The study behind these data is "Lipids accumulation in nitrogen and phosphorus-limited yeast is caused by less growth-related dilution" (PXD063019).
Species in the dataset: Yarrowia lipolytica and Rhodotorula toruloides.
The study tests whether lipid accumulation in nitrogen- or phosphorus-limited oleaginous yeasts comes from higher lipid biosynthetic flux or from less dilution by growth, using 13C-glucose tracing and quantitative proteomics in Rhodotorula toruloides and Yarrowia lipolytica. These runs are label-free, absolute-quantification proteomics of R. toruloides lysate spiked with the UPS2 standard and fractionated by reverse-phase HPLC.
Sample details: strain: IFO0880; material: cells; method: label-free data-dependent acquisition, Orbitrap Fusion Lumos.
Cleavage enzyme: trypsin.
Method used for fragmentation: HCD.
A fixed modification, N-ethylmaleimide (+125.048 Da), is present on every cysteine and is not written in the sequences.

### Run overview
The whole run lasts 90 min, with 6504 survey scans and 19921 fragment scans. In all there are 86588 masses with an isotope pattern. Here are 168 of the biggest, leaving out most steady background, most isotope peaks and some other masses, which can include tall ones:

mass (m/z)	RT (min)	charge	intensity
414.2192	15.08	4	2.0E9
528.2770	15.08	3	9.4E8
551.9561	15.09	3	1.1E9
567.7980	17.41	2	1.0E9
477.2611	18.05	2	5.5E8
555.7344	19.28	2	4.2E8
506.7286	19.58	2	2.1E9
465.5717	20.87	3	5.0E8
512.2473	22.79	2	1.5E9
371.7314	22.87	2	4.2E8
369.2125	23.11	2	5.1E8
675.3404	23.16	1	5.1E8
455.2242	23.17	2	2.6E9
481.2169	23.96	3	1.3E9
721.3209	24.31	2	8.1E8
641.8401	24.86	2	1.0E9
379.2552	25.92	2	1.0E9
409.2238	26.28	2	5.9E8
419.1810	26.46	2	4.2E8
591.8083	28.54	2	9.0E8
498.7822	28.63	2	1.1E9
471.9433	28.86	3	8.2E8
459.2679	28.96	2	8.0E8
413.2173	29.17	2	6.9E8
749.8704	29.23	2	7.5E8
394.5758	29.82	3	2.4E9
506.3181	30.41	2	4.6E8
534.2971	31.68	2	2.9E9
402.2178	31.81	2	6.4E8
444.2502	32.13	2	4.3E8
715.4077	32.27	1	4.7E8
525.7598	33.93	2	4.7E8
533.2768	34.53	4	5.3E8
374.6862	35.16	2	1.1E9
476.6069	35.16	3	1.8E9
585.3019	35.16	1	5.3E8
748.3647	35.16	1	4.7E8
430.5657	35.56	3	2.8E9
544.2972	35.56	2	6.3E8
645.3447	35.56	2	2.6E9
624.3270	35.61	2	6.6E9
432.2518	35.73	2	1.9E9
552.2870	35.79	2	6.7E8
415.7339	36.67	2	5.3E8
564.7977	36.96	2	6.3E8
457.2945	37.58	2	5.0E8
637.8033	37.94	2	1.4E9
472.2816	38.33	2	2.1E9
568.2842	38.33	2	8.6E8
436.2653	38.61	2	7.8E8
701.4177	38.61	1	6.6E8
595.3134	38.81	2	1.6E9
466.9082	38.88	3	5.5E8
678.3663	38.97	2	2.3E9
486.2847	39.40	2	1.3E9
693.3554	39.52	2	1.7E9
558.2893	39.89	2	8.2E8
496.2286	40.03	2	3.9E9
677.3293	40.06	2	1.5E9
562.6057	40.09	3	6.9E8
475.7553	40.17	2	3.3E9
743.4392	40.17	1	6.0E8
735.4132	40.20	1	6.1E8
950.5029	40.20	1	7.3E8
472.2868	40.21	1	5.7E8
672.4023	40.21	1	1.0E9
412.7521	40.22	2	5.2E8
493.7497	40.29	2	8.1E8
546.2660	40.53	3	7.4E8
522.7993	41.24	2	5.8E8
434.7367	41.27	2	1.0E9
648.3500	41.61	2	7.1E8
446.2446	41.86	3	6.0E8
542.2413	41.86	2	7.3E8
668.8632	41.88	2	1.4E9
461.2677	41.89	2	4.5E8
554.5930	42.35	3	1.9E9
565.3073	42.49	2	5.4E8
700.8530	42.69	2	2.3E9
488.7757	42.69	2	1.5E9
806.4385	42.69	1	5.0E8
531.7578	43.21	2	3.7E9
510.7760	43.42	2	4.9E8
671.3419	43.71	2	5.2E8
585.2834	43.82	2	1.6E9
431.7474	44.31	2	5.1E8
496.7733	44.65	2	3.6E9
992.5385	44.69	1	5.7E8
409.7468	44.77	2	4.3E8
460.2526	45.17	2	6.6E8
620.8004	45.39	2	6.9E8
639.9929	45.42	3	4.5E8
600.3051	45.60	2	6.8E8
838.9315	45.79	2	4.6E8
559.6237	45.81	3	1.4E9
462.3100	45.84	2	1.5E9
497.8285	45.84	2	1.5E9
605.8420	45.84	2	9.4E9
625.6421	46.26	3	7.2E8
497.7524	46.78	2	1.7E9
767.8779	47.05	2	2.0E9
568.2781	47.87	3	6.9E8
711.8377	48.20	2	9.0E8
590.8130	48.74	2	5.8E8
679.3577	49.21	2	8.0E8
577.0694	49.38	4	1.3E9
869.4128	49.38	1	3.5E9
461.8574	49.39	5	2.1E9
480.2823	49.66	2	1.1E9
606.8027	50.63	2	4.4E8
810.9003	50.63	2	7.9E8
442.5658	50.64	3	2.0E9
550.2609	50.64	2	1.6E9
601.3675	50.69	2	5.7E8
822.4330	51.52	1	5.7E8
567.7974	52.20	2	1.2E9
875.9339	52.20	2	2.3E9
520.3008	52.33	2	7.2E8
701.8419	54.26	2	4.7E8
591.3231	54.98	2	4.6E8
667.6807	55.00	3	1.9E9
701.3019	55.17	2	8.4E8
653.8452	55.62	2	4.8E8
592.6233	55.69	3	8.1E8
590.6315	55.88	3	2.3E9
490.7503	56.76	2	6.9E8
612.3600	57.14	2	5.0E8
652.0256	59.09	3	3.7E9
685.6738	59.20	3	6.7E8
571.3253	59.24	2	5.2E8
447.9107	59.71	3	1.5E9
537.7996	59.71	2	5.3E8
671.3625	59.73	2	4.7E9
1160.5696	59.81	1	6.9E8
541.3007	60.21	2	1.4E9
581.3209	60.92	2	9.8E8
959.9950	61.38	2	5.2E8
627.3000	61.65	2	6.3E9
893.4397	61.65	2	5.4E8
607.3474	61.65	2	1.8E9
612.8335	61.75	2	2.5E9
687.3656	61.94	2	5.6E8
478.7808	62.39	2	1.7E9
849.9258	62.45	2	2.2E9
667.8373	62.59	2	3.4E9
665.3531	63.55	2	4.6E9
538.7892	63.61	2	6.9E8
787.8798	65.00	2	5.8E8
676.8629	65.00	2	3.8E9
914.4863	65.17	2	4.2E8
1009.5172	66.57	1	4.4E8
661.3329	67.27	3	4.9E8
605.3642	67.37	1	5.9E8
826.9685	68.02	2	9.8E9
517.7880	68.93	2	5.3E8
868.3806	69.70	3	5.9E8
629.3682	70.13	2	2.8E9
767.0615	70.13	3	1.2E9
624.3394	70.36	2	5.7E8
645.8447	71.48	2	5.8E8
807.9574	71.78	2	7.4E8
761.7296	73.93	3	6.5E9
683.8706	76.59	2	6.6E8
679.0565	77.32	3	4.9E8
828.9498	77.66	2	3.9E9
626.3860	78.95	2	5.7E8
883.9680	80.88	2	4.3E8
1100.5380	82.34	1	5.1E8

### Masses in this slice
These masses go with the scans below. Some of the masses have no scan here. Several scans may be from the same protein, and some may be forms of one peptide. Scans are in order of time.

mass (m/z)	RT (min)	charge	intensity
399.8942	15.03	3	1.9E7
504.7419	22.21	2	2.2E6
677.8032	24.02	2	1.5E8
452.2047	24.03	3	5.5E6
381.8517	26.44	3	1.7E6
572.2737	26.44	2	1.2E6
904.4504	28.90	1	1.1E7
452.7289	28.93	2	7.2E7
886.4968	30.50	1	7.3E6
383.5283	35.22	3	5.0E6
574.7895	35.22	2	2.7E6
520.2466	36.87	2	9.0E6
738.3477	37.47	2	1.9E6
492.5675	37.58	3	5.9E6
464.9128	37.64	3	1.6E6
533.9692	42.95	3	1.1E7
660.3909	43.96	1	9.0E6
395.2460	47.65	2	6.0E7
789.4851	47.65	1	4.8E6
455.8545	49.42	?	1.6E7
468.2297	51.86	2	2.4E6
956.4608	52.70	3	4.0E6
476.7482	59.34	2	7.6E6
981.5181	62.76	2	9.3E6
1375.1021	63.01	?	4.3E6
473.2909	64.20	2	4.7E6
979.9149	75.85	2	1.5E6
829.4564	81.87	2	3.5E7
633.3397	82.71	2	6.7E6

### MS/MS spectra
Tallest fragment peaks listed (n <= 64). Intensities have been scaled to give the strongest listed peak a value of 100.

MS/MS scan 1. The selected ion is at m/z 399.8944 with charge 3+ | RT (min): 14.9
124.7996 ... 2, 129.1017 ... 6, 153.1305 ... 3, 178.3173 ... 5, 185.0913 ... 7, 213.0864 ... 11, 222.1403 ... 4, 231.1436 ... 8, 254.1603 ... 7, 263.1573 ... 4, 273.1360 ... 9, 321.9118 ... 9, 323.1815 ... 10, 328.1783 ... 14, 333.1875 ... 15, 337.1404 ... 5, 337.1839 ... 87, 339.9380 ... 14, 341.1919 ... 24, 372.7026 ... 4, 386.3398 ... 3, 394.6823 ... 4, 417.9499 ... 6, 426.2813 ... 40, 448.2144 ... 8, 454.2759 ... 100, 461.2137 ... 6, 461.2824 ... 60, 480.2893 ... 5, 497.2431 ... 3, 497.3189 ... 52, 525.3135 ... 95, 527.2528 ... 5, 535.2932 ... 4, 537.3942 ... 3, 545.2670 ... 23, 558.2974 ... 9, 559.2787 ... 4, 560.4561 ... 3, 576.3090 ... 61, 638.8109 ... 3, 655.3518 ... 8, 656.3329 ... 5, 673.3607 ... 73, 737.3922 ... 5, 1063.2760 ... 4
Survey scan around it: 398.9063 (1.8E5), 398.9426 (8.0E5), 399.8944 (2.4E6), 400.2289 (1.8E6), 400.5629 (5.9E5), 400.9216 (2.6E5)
Assignment: RPSLAPDGTRK
Probability correct: 99%
Runners-up: nothing close
Fragment matches: y1-H2O 129.1017, PS internal 185.0913, PD internal 213.0864, y4-H2O++ 222.1403, y4++ 231.1436, b2 254.1603, b5++ 263.1573, b3-H2O 323.1815, y6-H2O++ 328.1783, y6++ 337.1839, b3 341.1919, y7++ 372.7026, a4 426.2813, b4 454.2759, y4 461.2824, a5 497.3189, b5 525.3135, PDGTR internal 527.2528, y5-H2O 558.2974, y5-NH3 559.2787, y5 576.3090, y6-H2O 655.3518, y6-NH3 656.3329, y6 673.3607, b7 737.3922

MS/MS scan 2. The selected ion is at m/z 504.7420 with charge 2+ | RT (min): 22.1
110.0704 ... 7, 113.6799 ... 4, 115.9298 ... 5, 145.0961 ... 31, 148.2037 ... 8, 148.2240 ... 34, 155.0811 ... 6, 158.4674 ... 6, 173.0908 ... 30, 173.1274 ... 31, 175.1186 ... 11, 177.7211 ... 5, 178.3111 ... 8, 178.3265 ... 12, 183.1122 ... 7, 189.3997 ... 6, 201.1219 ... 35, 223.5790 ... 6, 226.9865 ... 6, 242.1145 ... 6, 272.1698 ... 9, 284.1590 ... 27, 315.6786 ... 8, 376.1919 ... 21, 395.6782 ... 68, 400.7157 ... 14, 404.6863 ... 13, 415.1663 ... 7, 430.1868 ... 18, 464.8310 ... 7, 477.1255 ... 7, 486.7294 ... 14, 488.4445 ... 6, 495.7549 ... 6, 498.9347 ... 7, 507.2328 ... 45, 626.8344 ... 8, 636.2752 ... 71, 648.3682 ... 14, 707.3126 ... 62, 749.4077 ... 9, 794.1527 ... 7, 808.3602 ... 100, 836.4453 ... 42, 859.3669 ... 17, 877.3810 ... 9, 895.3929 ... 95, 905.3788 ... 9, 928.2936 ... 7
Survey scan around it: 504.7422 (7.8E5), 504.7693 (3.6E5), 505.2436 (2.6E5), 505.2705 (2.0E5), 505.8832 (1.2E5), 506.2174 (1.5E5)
Assignment: ISTAEMSNR
Probability correct: 99%
Runners-up: nothing close
Fragment matches: TA-CO internal 145.0961, TA-H2O internal 155.0811, TA internal 173.0908, a2 173.1274, y1 175.1186, b2-H2O 183.1122, b2 201.1219, b3-H2O 284.1590, y3 376.1919, y7-H2O++ 395.6782, y7++ 404.6863, y4 507.2328, y5 636.2752, y6 707.3126, y7 808.3602, y8-H2O 877.3810, y8 895.3929

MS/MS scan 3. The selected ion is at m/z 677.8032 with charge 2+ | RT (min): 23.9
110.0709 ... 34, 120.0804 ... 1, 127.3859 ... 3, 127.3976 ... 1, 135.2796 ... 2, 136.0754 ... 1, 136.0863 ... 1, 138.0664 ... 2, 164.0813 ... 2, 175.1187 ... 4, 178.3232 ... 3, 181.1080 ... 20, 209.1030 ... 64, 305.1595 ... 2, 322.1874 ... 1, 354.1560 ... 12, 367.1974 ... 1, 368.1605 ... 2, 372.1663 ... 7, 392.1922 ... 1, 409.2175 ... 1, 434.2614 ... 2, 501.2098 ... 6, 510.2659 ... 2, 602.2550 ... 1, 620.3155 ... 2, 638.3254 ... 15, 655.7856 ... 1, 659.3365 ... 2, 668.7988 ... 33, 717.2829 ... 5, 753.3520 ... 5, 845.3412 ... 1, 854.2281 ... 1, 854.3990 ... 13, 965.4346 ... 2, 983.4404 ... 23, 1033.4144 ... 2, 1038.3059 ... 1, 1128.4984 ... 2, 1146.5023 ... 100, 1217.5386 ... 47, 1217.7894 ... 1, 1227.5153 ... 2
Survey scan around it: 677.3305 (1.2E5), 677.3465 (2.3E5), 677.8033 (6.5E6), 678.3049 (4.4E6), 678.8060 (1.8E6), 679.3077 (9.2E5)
Assignment: HAYETDQTSFR
Probability correct: 99%
Runners-up: nothing close
Fragment matches: imm. H 110.0709, imm. F 120.0804, imm. Y 136.0754, y1 175.1187, a2 181.1080, b2 209.1030, y2-NH3 305.1595, y2 322.1874, b3-H2O 354.1560, b3 372.1663, y3-NH3 392.1922, y3 409.2175, b4 501.2098, y4 510.2659, b5 602.2550, y5-H2O 620.3155, y5 638.3254, precursor-H2O++ 668.7988, b6 717.2829, y6 753.3520, b7 845.3412, y7 854.3990, y8-H2O 965.4346, y8 983.4404, b9 1033.4144, y9-H2O 1128.4984, y9 1146.5023, y10 1217.5386

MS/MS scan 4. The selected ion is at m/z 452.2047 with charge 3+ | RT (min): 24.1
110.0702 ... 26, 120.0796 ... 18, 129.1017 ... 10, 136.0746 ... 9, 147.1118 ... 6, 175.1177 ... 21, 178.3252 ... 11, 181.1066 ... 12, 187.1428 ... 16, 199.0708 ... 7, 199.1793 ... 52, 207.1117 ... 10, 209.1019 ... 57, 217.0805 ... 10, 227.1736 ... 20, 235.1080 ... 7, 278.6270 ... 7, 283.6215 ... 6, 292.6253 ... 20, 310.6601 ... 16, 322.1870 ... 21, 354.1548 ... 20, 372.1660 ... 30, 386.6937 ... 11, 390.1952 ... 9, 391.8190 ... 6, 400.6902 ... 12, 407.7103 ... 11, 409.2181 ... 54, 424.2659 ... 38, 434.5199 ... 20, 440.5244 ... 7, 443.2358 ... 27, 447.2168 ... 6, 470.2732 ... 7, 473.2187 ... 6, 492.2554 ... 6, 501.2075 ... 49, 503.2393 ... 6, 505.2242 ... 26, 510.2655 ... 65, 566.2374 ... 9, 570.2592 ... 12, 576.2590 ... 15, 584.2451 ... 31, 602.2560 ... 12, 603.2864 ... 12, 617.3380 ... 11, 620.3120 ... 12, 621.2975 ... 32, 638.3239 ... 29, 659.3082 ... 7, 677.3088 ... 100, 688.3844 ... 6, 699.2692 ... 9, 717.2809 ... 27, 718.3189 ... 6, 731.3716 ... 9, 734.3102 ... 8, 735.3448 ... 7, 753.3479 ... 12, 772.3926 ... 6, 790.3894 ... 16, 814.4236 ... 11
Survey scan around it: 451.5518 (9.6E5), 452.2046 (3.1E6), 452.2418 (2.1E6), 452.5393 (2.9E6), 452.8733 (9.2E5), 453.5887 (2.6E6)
Same neutral mass as scan 3, in a different charge state and at about the same time. Recurring here: that scan's b5, b6, y1, y2, y3, y4, y5 and y6.
Assignment: HAYETDQTSFR
Probability correct: 99%
Runners-up: nothing close
Fragment matches: imm. H 110.0702, imm. F 120.0796, imm. Y 136.0746, y1 175.1177, a2 181.1066, TD-H2O internal 199.0708, AY-CO internal 207.1117, b2 209.1019, TD internal 217.0805, AY internal 235.1080, b5-H2O++ 292.6253, y5-H2O++ 310.6601, y2 322.1870, b3-H2O 354.1548, b3 372.1660, y3 409.2181, y4-H2O 492.2554, b4 501.2075, y4 510.2655, b5-H2O 584.2451, b5 602.2560, y5-H2O 620.3120, y5-NH3 621.2975, y5 638.3239, b6-H2O 699.2692, b6 717.2809, y6-H2O 735.3448, y6 753.3479

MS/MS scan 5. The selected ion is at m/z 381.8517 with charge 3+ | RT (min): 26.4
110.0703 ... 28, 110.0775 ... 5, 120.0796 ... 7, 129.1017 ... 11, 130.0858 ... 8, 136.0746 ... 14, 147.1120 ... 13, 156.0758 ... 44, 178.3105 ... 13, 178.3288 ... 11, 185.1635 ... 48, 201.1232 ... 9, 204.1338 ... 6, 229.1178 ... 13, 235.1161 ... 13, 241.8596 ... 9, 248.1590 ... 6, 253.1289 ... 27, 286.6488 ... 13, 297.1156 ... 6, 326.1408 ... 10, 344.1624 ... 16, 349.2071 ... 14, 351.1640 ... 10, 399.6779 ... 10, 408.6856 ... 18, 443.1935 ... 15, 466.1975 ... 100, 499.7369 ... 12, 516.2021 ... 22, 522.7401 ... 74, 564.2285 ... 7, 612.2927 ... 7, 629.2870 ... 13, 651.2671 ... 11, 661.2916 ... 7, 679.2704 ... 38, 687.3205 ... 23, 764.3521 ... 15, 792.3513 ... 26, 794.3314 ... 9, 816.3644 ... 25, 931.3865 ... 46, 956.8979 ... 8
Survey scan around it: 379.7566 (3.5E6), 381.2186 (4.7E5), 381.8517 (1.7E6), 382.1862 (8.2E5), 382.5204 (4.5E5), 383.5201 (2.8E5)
Assignment: VLDEDRYPH
Probability correct: 99%
Runners-up: nothing close
Fragment matches: imm. H 110.0703, imm. Y 136.0746, y1 156.0758, a2 185.1635, LD-CO internal 201.1232, LD internal 229.1178, y2-H2O 235.1161, y2 253.1289, y4++ 286.6488, y5++ 344.1624, y6-H2O++ 399.6779, y6++ 408.6856, y7++ 466.1975, DEDR internal 516.2021, y8++ 522.7401, y5 687.3205, y6 816.3644, y7 931.3865

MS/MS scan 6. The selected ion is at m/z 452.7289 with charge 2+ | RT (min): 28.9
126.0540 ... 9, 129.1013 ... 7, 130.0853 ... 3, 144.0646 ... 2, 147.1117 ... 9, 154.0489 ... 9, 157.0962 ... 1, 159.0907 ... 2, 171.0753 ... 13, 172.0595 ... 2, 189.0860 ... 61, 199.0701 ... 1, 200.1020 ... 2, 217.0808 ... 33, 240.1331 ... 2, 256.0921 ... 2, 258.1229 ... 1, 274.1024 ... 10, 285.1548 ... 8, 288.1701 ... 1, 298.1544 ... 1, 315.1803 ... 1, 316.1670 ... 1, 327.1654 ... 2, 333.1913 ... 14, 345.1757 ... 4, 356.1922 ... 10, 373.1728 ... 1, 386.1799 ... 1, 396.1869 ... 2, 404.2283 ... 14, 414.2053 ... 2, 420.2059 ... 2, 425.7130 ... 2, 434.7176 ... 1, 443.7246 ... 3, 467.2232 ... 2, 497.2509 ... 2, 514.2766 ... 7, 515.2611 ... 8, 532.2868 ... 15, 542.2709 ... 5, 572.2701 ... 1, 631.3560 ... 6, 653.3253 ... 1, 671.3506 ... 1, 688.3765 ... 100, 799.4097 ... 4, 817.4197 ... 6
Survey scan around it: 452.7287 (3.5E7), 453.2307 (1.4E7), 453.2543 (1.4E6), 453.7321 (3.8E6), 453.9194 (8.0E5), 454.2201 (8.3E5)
Assignment: SEGVQAWK
Probability correct: 99%
Runners-up: nothing close
Fragment matches: y1-H2O 129.1013, y1-NH3 130.0853, y1 147.1117, GV internal 157.0962, imm. W 159.0907, a2 189.0860, b2-H2O 199.0701, QA internal 200.1020, b2 217.0808, b3-H2O 256.0921, AW internal 258.1229, b3 274.1024, GVQ internal 285.1548, y2-H2O 315.1803, y2-NH3 316.1670, y2 333.1913, a4 345.1757, GVQA internal 356.1922, b4 373.1728, QAW internal 386.1799, y3 404.2283, precursor-H2O++ 443.7246, y4-H2O 514.2766, y4-NH3 515.2611, y4 532.2868, b6 572.2701, y5 631.3560, y6-NH3 671.3506, y6 688.3765, y7-H2O 799.4097, y7 817.4197

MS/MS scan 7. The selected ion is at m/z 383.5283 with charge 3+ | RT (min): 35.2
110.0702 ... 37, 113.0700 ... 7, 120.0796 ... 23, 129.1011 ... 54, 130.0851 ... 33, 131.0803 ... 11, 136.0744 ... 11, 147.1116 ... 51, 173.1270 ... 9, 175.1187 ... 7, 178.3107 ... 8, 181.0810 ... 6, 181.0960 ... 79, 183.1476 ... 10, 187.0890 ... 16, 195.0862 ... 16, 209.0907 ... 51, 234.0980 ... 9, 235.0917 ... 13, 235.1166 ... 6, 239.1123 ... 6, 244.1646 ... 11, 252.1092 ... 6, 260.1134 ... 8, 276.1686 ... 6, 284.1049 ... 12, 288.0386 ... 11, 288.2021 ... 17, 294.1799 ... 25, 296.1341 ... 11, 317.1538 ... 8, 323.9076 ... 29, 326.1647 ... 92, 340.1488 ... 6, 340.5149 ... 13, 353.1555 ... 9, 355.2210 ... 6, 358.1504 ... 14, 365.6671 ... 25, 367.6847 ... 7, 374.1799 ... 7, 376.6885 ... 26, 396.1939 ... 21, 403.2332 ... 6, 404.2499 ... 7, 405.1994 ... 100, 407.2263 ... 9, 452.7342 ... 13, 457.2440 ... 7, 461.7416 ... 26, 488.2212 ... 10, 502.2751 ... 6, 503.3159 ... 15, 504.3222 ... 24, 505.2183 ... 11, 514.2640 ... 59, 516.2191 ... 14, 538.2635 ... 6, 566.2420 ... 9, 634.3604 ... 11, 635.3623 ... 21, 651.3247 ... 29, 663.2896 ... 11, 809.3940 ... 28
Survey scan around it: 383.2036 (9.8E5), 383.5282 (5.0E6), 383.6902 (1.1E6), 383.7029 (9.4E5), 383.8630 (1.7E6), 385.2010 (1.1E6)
Assignment: EPLGTHGYFK
Probability correct: 99%
Runners-up: nothing close
Fragment matches: imm. H 110.0702, imm. F 120.0796, y1-H2O 129.1011, y1-NH3 130.0851, imm. Y 136.0744, y1 147.1116, HG internal 195.0862, b2-H2O 209.0907, TH internal 239.1123, y2-H2O 276.1686, y2 294.1799, GTH internal 296.1341, y5++ 326.1647, y9+++ 340.5149, GTHG internal 353.1555, HGY internal 358.1504, y6-H2O++ 367.6847, y6++ 376.6885, y7-H2O++ 396.1939, y7++ 405.1994, y8-H2O++ 452.7342, y3 457.2440, y8++ 461.7416, HGYF internal 505.2183, y4 514.2640, y5 651.3247, y7 809.3940

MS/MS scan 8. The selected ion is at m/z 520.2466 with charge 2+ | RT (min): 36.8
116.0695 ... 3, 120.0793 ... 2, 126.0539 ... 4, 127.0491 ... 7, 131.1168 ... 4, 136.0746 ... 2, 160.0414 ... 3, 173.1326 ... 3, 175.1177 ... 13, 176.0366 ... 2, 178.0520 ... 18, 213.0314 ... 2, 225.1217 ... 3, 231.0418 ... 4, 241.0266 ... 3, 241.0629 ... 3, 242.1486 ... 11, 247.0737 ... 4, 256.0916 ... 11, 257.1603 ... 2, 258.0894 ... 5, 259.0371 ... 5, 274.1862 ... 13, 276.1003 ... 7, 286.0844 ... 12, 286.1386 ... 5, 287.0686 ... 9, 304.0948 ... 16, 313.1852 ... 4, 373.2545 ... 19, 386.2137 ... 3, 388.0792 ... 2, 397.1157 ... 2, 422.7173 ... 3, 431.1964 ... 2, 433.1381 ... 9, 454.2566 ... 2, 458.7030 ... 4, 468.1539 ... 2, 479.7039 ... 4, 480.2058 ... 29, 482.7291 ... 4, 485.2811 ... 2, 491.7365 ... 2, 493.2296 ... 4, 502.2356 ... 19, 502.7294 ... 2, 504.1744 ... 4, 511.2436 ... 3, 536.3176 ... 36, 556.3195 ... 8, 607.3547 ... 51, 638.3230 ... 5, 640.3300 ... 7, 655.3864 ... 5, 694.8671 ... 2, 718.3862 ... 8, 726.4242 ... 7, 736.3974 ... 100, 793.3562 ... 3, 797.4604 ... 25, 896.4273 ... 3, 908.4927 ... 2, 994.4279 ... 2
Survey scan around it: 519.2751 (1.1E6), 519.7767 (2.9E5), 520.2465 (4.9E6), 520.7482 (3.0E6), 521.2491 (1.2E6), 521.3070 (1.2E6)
Assignment: MDGEALFTR
Probability correct: 95%
Runners-up: nothing close
Fragment matches: imm. F 120.0793, y1 175.1177, b2 247.0737, a3 276.1003, b3-H2O 286.0844, b3 304.0948, b4 433.1381, b5 504.1744, precursor-H2O++ 511.2436, y4 536.3176, y5 607.3547, y6-H2O 718.3862, y6 736.3974

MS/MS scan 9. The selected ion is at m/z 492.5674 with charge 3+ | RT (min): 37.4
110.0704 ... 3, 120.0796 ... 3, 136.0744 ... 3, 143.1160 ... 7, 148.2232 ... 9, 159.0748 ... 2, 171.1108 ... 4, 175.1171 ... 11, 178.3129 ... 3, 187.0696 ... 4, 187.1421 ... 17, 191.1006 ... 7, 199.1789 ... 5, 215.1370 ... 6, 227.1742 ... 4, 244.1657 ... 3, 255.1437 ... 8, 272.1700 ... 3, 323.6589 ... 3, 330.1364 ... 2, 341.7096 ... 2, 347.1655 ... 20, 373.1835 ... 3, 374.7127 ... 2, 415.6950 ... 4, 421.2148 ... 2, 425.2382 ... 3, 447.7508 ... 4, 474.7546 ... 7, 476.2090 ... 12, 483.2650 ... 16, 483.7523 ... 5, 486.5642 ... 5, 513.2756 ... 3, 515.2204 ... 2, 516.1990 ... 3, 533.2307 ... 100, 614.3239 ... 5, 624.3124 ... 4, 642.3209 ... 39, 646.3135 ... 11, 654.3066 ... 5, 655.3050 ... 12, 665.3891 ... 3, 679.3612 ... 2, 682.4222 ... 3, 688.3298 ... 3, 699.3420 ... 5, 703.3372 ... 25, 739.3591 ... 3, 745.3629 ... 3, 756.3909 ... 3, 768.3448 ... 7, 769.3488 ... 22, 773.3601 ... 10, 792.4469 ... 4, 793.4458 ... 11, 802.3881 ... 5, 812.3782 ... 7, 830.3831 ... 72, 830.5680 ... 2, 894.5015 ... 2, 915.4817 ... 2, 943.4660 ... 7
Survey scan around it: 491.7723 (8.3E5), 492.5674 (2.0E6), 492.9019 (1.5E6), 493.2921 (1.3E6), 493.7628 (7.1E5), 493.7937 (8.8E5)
Assignment: ERLGGEMGLGEGDR
Probability correct: 99%
Runners-up: nothing close
Fragment matches: LG-CO internal 143.1160, GE-CO internal 159.0748, LG internal 171.1108, y1 175.1171, GE internal 187.0696, y6++ 323.6589, y3-NH3 330.1364, y3 347.1655, b8++ 415.6950, y4 476.2090, precursor-H2O+++ 486.5642, b5 513.2756, y5-H2O 515.2204, y5-NH3 516.1990, y5 533.2307, a6 614.3239, b6-H2O 624.3124, b6 642.3209, y6 646.3135, y7 703.3372, a7 745.3629, b7 773.3601, a8 802.3881, b8-H2O 812.3782, b8 830.3831, b9 943.4660

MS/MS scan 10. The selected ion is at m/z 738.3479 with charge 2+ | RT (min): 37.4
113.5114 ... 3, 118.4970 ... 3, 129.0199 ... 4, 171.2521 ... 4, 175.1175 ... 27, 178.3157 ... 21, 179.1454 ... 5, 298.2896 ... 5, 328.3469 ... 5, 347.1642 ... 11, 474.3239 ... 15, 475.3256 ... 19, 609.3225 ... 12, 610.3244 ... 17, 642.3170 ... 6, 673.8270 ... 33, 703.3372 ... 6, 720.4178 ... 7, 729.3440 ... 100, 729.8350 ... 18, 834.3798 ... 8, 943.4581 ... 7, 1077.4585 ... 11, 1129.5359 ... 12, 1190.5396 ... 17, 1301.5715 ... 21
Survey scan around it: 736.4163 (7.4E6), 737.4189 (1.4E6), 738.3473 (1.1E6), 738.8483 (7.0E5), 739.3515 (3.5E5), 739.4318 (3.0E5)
Same neutral mass as scan 9, at another charge and at about the same time. The peaks in common include that scan's b6, b9, y1, y3 and y7.
Assignment: ERLGGEMGLGEGDR
Probability correct: 99%
Runners-up: nothing close
Fragment matches: y1 175.1175, y3 347.1642, b6 642.3170, y13++ 673.8270, y7 703.3372, precursor-H2O++ 729.3440, precursor-NH3++ 729.8350, y8 834.3798, b9 943.4581, y11 1077.4585, b11 1129.5359, y12 1190.5396, b13 1301.5715

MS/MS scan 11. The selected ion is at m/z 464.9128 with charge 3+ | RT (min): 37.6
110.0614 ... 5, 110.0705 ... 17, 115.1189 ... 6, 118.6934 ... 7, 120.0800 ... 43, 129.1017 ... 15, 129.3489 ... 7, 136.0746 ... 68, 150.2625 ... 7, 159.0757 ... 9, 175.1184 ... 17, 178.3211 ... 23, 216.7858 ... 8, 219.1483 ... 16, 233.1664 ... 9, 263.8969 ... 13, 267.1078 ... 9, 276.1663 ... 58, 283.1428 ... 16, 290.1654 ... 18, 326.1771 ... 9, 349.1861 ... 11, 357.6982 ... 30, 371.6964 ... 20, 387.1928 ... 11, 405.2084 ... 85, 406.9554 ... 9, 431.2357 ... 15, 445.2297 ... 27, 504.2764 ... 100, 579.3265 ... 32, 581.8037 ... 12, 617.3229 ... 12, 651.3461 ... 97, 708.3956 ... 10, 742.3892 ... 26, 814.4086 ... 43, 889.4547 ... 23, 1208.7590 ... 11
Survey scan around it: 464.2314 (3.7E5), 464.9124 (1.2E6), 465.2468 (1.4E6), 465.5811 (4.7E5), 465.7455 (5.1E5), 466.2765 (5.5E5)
Assignment: KAHELYFVETR
Probability correct: 99%
Runners-up: nothing close
Fragment matches: imm. H 110.0705, imm. F 120.0800, imm. Y 136.0746, y1 175.1184, HE internal 267.1078, y2 276.1663, b5++ 290.1654, y5++ 326.1771, b6++ 371.6964, y3 405.2084, b7++ 445.2297, y4 504.2764, b5 579.3265, y5 651.3461, b6 742.3892, y6 814.4086, b7 889.4547

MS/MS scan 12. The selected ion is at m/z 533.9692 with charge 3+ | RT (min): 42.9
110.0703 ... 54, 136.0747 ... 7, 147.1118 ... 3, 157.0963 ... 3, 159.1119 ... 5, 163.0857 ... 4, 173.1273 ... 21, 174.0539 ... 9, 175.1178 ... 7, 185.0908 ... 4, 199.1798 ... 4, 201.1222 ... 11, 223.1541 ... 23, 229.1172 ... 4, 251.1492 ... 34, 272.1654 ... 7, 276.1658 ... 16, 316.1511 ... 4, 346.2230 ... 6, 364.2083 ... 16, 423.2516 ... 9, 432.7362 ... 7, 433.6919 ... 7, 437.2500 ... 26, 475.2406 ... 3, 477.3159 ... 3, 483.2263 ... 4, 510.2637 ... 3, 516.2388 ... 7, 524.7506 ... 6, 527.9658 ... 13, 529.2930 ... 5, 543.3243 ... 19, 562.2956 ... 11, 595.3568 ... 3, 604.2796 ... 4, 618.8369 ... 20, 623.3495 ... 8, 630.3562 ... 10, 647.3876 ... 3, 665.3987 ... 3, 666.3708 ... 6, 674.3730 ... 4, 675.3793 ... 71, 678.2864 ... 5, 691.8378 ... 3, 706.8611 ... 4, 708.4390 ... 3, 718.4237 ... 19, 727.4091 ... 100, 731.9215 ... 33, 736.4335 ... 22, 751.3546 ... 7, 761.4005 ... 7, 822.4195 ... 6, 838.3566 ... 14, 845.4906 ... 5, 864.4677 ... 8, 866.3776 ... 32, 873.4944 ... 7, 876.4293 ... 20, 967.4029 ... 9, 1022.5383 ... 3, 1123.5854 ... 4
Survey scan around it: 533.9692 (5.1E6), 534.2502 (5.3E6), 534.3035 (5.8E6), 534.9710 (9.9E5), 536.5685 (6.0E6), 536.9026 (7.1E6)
Assignment: HLILTSAHPSPLSAR
Probability correct: 99%
Runners-up: nothing close
Fragment matches: imm. H 110.0703, PS-CO internal 157.0963, LS-CO internal 173.1273, y1 175.1178, PS internal 185.0908, LS internal 201.1222, a2 223.1541, b2 251.1492, y5++ 272.1654, b3-H2O 346.2230, y7++ 364.2083, y8++ 432.7362, b8++ 437.2500, b4 477.3159, precursor-H2O+++ 527.9658, b10++ 529.2930, y5 543.3243, y11++ 562.2956, y12++ 618.8369, y6 630.3562, b6-H2O 647.3876, b6 665.3987, y13-H2O++ 666.3708, y13++ 675.3793, a7 708.4390, b7-H2O 718.4237, y7 727.4091, y14++ 731.9215, b7 736.4335, y8 864.4677, b8 873.4944, y10 1022.5383, y11 1123.5854

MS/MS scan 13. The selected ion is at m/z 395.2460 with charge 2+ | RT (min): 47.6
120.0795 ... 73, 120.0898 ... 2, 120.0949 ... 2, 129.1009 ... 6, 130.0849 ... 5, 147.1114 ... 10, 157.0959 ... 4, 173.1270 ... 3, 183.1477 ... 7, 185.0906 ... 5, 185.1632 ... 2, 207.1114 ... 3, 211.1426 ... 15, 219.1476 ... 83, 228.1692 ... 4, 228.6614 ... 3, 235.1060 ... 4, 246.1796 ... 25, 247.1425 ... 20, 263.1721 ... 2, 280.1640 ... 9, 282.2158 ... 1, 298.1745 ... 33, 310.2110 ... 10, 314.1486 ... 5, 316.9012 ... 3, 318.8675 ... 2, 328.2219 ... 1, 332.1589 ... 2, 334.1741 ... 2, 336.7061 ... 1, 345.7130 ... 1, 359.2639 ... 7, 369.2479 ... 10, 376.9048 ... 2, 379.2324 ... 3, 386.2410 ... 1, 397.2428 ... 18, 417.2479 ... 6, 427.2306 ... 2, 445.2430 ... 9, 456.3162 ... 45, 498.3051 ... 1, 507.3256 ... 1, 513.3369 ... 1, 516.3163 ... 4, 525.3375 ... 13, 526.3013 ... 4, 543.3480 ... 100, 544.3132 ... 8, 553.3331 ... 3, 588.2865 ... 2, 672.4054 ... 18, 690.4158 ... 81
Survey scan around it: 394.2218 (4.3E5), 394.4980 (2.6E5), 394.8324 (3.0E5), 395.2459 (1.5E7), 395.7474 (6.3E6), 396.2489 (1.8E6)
Assignment: VFSPLVK
Probability correct: 90%
Runners-up: nothing close
Fragment matches: imm. F 120.0795, y1-H2O 129.1009, y1-NH3 130.0849, y1 147.1114, SP-CO internal 157.0959, PL-CO internal 183.1477, SP internal 185.0906, FS-CO internal 207.1114, PL internal 211.1426, a2 219.1476, y2-H2O 228.1692, y4++ 228.6614, FS internal 235.1060, y2 246.1796, b2 247.1425, y5-H2O++ 263.1721, SPL-H2O internal 280.1640, SPL internal 298.1745, PLV internal 310.2110, FSP-H2O internal 314.1486, FSP internal 332.1589, b3 334.1741, y6-H2O++ 336.7061, y6++ 345.7130, y3 359.2639, precursor-H2O++ 386.2410, SPLV internal 397.2428, FSPL internal 445.2430, y4 456.3162, a5 516.3163, y5-H2O 525.3375, b5-H2O 526.3013, y5 543.3480, b5 544.3132, y6-H2O 672.4054, y6 690.4158

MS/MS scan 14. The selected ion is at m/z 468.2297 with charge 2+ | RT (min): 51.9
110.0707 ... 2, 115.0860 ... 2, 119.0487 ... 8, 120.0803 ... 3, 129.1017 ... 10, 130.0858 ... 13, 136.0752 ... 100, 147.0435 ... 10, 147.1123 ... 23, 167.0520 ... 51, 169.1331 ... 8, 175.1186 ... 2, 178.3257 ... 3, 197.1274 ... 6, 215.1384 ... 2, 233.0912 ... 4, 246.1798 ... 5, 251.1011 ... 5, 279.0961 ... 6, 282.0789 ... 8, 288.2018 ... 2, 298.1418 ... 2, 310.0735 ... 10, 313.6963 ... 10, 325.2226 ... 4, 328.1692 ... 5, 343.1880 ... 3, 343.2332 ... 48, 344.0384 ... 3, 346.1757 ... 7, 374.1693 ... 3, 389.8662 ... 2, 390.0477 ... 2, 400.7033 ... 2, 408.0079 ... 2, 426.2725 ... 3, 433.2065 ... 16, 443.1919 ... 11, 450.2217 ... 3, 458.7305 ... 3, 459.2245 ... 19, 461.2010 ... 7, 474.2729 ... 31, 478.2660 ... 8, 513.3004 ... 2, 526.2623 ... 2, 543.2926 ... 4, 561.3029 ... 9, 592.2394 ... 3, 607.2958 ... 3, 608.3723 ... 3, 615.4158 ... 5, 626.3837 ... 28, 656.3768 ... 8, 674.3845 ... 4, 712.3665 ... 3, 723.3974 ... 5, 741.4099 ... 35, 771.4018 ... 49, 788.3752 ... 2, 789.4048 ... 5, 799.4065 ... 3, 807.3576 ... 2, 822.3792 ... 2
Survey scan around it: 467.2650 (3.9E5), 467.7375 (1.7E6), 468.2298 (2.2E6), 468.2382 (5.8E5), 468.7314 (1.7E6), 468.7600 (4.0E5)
Assignment: no peptide assigned

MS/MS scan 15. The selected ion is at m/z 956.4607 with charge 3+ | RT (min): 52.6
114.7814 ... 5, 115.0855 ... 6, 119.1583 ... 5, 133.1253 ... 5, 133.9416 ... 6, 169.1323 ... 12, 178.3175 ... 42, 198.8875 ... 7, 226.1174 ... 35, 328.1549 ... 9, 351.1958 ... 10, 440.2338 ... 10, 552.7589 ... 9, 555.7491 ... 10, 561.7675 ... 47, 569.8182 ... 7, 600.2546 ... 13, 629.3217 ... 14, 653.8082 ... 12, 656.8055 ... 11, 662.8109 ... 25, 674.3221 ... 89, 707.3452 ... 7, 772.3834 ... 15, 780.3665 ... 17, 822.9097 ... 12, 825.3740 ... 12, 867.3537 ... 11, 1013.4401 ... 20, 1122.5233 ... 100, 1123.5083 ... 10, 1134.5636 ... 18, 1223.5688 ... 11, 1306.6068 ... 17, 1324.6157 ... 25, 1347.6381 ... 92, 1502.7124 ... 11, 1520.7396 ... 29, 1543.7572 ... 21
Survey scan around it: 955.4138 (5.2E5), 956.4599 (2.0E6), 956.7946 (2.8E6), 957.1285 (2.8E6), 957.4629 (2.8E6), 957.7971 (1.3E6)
Assignment: TPTGNEPGAMGPLTPVPQPGSTPAGDHQR
Probability correct: 85%
Runners-up: nothing close
Fragment matches: PQ internal 226.1174, y3 440.2338, y11-H2O++ 552.7589, y11++ 561.7675, b6 600.2546, y13++ 674.3221, y15++ 772.3834, y7 780.3665, y16++ 822.9097, b9 825.3740, b11 1013.4401, y11 1122.5233, y23++ 1134.5636, b13 1223.5688, b14-H2O 1306.6068, b14 1324.6157, y13 1347.6381, b16-H2O 1502.7124, b16 1520.7396, y15 1543.7572

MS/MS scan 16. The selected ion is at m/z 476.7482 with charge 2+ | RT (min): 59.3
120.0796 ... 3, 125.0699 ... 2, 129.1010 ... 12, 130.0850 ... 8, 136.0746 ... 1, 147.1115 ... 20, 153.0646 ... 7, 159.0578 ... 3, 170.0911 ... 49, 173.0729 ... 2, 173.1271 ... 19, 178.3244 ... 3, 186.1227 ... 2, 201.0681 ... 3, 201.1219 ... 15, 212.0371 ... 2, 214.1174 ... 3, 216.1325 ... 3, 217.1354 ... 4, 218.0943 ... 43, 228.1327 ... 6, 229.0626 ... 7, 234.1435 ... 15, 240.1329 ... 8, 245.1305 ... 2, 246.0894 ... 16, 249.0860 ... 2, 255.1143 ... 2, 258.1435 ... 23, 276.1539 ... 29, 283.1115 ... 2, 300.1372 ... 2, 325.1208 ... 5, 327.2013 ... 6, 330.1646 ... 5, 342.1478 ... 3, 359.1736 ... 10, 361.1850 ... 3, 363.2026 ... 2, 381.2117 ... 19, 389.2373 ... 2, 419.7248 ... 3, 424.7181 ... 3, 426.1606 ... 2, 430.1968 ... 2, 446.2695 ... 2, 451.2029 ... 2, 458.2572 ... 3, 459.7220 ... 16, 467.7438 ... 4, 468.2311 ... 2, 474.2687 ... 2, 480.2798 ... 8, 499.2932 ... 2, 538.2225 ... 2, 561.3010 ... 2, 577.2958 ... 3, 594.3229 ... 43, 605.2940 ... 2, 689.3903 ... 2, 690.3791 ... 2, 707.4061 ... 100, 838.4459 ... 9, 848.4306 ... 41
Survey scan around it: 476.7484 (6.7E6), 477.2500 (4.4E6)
Assignment: NMLNVFSK
Probability correct: 99%
Runners-up: nothing close
Fragment matches: imm. F 120.0796, y1-H2O 129.1010, y1-NH3 130.0850, y1 147.1115, NV-CO internal 186.1227, NV internal 214.1174, y2-H2O 216.1325, ML-CO internal 217.1354, a2 218.0943, LN internal 228.1327, b2-NH3 229.0626, y2 234.1435, ML internal 245.1305, b2 246.0894, LNV internal 327.2013, b3-NH3 342.1478, b3 359.1736, NVF internal 361.1850, y3-H2O 363.2026, y3 381.2117, y7++ 419.7248, precursor-H2O++ 467.7438, precursor-NH3++ 468.2311, LNVF internal 474.2687, y4 480.2798, y5-NH3 577.2958, y5 594.3229, y6-H2O 689.3903, y6-NH3 690.3791, y6 707.4061, y7 838.4459

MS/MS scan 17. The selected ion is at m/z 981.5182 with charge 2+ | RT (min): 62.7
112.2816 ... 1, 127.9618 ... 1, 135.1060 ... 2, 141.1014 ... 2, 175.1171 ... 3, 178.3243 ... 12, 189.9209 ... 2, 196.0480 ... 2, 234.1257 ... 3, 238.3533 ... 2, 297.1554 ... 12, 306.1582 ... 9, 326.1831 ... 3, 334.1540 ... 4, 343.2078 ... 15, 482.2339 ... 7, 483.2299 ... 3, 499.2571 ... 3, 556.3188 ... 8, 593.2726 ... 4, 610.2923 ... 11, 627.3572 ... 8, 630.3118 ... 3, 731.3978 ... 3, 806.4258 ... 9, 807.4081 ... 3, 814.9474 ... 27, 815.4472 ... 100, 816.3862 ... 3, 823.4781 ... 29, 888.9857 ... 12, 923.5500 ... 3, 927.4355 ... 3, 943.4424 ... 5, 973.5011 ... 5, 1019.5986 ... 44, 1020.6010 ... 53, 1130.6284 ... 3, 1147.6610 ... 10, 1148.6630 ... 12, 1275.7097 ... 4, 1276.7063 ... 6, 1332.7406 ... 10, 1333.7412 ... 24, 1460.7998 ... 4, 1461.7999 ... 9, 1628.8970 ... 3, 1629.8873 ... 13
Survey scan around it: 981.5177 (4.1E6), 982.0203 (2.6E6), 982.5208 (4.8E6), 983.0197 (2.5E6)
Assignment: WFPAQGQQPVPVAGGVPAR
Probability correct: 99%
Runners-up: nothing close
Fragment matches: y1 175.1171, PAQ internal 297.1554, a2 306.1582, y3-NH3 326.1831, b2 334.1540, y3 343.2078, PAQGQ internal 482.2339, y6 556.3188, PAQGQQ internal 610.2923, y7 627.3572, b5 630.3118, y17-NH3++ 806.4258, y17++ 814.9474, y9 823.4781, b8 943.4424, y11 1019.5986, y11 M+1 1020.6010, y12-NH3 1130.6284, y12 1147.6610, y12 M+1 1148.6630, y13 1275.7097, y13 M+1 1276.7063, y14 1332.7406, y15 1460.7998, y17 1628.8970

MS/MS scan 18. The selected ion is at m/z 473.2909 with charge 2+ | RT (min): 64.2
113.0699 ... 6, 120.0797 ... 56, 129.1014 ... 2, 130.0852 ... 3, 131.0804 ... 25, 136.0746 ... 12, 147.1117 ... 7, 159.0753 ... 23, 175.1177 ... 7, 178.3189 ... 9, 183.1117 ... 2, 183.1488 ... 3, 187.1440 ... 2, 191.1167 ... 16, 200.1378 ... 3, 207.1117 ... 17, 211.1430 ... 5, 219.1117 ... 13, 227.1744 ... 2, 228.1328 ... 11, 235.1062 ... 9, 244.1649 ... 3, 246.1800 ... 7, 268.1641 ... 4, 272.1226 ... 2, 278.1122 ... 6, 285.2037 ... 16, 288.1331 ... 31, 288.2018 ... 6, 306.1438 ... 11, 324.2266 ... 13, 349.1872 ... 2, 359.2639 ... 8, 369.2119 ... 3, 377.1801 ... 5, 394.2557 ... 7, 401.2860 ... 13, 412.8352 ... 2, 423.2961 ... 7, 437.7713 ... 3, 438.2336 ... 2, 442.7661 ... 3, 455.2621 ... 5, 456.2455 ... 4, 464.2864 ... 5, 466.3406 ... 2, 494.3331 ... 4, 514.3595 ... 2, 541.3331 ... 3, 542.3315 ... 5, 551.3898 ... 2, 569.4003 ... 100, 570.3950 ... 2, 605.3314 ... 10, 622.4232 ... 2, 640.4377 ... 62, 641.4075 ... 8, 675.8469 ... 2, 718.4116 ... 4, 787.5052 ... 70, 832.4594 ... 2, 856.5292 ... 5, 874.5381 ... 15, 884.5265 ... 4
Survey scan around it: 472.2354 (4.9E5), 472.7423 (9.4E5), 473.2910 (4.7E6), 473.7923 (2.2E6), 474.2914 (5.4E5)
Assignment: ASFAPLLVK
Probability correct: 99%
Runners-up: nothing close
Fragment matches: imm. F 120.0797, y1-H2O 129.1014, y1-NH3 130.0852, a2 131.0804, y1 147.1117, b2 159.0753, PL-CO internal 183.1488, FA-CO internal 191.1167, SF-CO internal 207.1117, PL internal 211.1430, FA internal 219.1117, LL internal 227.1744, SF internal 235.1062, y2 246.1800, y5++ 285.2037, b3-H2O 288.1331, b3 306.1438, PLL internal 324.2266, a4 349.1872, y3 359.2639, b4 377.1801, y7++ 394.2557, PLLV internal 423.2961, y8++ 437.7713, precursor-H2O++ 464.2864, y5 569.4003, y6 640.4377, y7 787.5052, y8-H2O 856.5292, y8 874.5381

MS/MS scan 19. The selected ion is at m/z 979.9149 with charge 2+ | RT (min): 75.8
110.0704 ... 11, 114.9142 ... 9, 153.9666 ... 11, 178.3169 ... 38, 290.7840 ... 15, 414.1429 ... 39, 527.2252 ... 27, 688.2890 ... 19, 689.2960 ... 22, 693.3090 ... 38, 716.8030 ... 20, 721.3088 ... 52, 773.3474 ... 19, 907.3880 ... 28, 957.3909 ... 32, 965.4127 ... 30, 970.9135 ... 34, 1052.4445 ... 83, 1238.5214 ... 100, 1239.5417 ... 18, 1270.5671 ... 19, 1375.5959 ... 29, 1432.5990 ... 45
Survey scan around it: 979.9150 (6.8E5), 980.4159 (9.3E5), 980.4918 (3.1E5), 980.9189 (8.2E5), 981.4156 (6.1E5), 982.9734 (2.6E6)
Assignment: CGQLGHWSFECTGQR
Probability correct: 99%
Runners-up: nothing close
Fragment matches: imm. H 110.0704, b3 414.1429, b4 527.2252, y10++ 688.2890, y5 689.2960, a6 693.3090, y11++ 716.8030, b6 721.3088, y12++ 773.3474, b7 907.3880, y7 965.4127, precursor-H2O++ 970.9135, y8 1052.4445, y9 1238.5214, y10 1375.5959, y11 1432.5990

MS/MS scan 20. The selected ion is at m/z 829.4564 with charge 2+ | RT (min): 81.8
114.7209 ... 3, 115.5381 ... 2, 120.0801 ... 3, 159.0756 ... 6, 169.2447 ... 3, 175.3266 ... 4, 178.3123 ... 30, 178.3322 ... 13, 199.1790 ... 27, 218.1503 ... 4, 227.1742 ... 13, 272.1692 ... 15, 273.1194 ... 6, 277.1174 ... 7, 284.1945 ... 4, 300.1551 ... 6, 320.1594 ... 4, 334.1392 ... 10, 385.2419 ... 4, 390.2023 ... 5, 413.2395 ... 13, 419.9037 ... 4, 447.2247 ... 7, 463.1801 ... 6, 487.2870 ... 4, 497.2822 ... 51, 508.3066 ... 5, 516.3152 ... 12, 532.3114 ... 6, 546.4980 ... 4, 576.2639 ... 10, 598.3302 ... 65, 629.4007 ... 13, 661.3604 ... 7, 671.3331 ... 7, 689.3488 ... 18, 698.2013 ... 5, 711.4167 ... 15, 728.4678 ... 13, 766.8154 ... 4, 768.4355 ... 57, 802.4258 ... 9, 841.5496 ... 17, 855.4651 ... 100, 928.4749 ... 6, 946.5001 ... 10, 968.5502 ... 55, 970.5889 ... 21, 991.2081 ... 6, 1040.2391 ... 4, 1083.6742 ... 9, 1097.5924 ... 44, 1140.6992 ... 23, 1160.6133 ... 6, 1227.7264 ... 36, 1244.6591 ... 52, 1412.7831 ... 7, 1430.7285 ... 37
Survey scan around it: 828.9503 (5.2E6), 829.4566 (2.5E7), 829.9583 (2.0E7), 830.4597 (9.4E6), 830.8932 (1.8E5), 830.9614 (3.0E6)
Assignment: SASGQSGLELVLAQVAK
Probability correct: 99%
Runners-up: nothing close
Fragment matches: b2 159.0756, y2 218.1503, y5 516.3152, y6 629.4007, y7 728.4678, y8 841.5496, y9 970.5889, y10 1083.6742, y11 1140.6992, y12 1227.7264, y14 1412.7831
Looks chimeric with: LLGEFELSGITPQPR/2 at m/z 828.95, with b2 227.1742, y2 272.1692, b3 284.1945, b4 413.2395, y4 497.2822, y5 598.3302, b6 689.3488, y6 711.4167, y7 768.4355, y8 855.4651, y9 968.5502, y10 1097.5924, b11 1160.6133, y11 1244.6591, y13 1430.7285

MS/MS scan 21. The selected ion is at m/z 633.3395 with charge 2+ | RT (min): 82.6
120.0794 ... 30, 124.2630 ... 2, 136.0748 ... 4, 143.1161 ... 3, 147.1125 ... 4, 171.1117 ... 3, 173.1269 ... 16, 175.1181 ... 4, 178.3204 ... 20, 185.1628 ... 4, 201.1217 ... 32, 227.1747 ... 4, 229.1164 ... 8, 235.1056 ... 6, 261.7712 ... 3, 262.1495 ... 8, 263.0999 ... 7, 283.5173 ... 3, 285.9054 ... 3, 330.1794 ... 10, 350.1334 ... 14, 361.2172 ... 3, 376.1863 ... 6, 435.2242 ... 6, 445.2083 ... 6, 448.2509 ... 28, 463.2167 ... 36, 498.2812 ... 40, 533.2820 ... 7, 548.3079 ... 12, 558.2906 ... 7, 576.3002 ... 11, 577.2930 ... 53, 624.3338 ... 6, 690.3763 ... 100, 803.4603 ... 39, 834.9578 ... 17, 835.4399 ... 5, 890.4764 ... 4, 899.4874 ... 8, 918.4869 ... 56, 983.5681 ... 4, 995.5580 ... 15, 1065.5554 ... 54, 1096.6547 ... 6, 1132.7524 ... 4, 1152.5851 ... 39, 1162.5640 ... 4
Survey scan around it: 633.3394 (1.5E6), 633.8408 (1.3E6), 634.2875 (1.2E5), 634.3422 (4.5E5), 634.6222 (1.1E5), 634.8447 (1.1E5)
Assignment: LSFDILESVSR
Probability correct: 99%
Runners-up: nothing close
Fragment matches: imm. F 120.0794, a2 173.1269, y1 175.1181, b2 201.1217, IL internal 227.1747, DI internal 229.1164, SF internal 235.1056, y2 262.1495, FD internal 263.0999, b3-H2O 330.1794, SFD internal 350.1334, y3 361.2172, FDI internal 376.1863, a4 435.2242, b4-H2O 445.2083, y4 448.2509, b4 463.2167, y9++ 533.2820, a5 548.3079, b5-H2O 558.2906, b5 576.3002, y5 577.2930, precursor-H2O++ 624.3338, y6 690.3763, y7 803.4603, y8 918.4869, y9 1065.5554, y10 1152.5851

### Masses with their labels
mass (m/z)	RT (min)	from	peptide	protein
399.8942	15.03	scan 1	RPSLAPDGTRK	Putative phospholipid binding protein (A0A0K3CNE2)
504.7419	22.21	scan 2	ISTAEMSNR	non-specific serine/threonine protein kinase (A0A0K3CLB2)
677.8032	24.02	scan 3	HAYETDQTSFR	RHTO0S03e10792g1_1 (A0A061AN40)
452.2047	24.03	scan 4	HAYETDQTSFR	RHTO0S03e10792g1_1 (A0A061AN40)
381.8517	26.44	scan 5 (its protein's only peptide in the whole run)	VLDEDRYPH	LSM complex subunit LSm2 (A0A0K3CCF5) (rests on one peptide)
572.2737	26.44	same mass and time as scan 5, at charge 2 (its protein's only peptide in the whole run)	VLDEDRYPH	LSM complex subunit LSm2 (A0A0K3CCF5) (rests on one peptide)
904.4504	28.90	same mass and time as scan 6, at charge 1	SEGVQAWK	type I protein arginine methyltransferase (A0A511KIU7)
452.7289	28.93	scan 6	SEGVQAWK	type I protein arginine methyltransferase (A0A511KIU7)
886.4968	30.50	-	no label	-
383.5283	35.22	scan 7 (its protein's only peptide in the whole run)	EPLGTHGYFK	BY PROTMAP: gi|342320593|gb|EGU12533.1| Ribosome biogenesis protein tsr1 [Rhodotorula glutinis ATCC 204091] (A0A0K3CM15) (rests on one peptide)
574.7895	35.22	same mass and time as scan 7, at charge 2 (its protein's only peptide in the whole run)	EPLGTHGYFK	BY PROTMAP: gi|342320593|gb|EGU12533.1| Ribosome biogenesis protein tsr1 [Rhodotorula glutinis ATCC 204091] (A0A0K3CM15) (rests on one peptide)
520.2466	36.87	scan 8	MDGEALFTR	CCHC-type domain-containing protein (A0A511KME6)
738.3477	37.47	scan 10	ERLGGEMGLGEGDR	type I protein arginine methyltransferase (A0A511KIU7)
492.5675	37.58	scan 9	ERLGGEMGLGEGDR	type I protein arginine methyltransferase (A0A511KIU7)
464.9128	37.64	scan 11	KAHELYFVETR	non-specific serine/threonine protein kinase (A0A0K3CLB2)
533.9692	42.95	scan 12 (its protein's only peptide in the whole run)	HLILTSAHPSPLSAR	UNG1 (rests on one peptide)
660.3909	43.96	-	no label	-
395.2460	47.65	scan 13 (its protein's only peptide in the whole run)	VFSPLVK	Putative 50s ribosomal protein l19 (A0A0K3CG46) (rests on one peptide)
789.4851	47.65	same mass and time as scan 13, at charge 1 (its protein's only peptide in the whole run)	VFSPLVK	Putative 50s ribosomal protein l19 (A0A0K3CG46) (rests on one peptide)
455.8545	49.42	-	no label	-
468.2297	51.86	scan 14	no label	-
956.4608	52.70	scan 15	TPTGNEPGAMGPLTPVPQPGSTPAGDHQR	non-specific serine/threonine protein kinase (A0A0K3CLB2)
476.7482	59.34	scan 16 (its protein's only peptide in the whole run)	NMLNVFSK	RHTO0S11e04984g1_1 (A0A061BFP3) (rests on one peptide)
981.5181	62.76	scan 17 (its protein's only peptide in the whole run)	WFPAQGQQPVPVAGGVPAR	FGENESH: predicted gene_12.182 protein (A0A0K3CSJ5) (rests on one peptide)
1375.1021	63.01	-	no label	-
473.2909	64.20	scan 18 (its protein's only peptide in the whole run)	ASFAPLLVK	FGENESH: predicted gene_6.278 protein (A0A0K3CG47) (rests on one peptide)
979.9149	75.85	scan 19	CGQLGHWSFECTGQR	CCHC-type domain-containing protein (A0A511KME6)
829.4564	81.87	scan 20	SASGQSGLELVLAQVAK	RHTO0S03e10792g1_1 (A0A061AN40)
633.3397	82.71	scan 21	LSFDILESVSR	Electron transfer flavoprotein-ubiquinone oxidoreductase (A0A061AT17)

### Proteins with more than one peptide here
- Scans 2, 11 and 15: 3 peptides of non-specific serine/threonine protein kinase (FGENESH: predicted gene_9.447, A0A0K3CLB2). These scans cover residues 68-76, 345-373 and 649-659 of its 862 residues.
- Scans 3, 4 and 20: 2 peptides of RHTO0S03e10792g1_1 (RHTO0S_03e10792g, A0A061AN40). These scans cover residues 739-755 and 1026-1036 of its 1058 residues.
- Scans 6, 9 and 10: 2 peptides of type I protein arginine methyltransferase (Rt10032_c10g4330, A0A511KIU7). These scans cover residues 178-191 and 559-566 of its 568 residues.
- Scans 8 and 19: 2 peptides of CCHC-type domain-containing protein (Rt10032_c13g5063, A0A511KME6). These scans cover residues 41-55 and 339-347 of its 382 residues.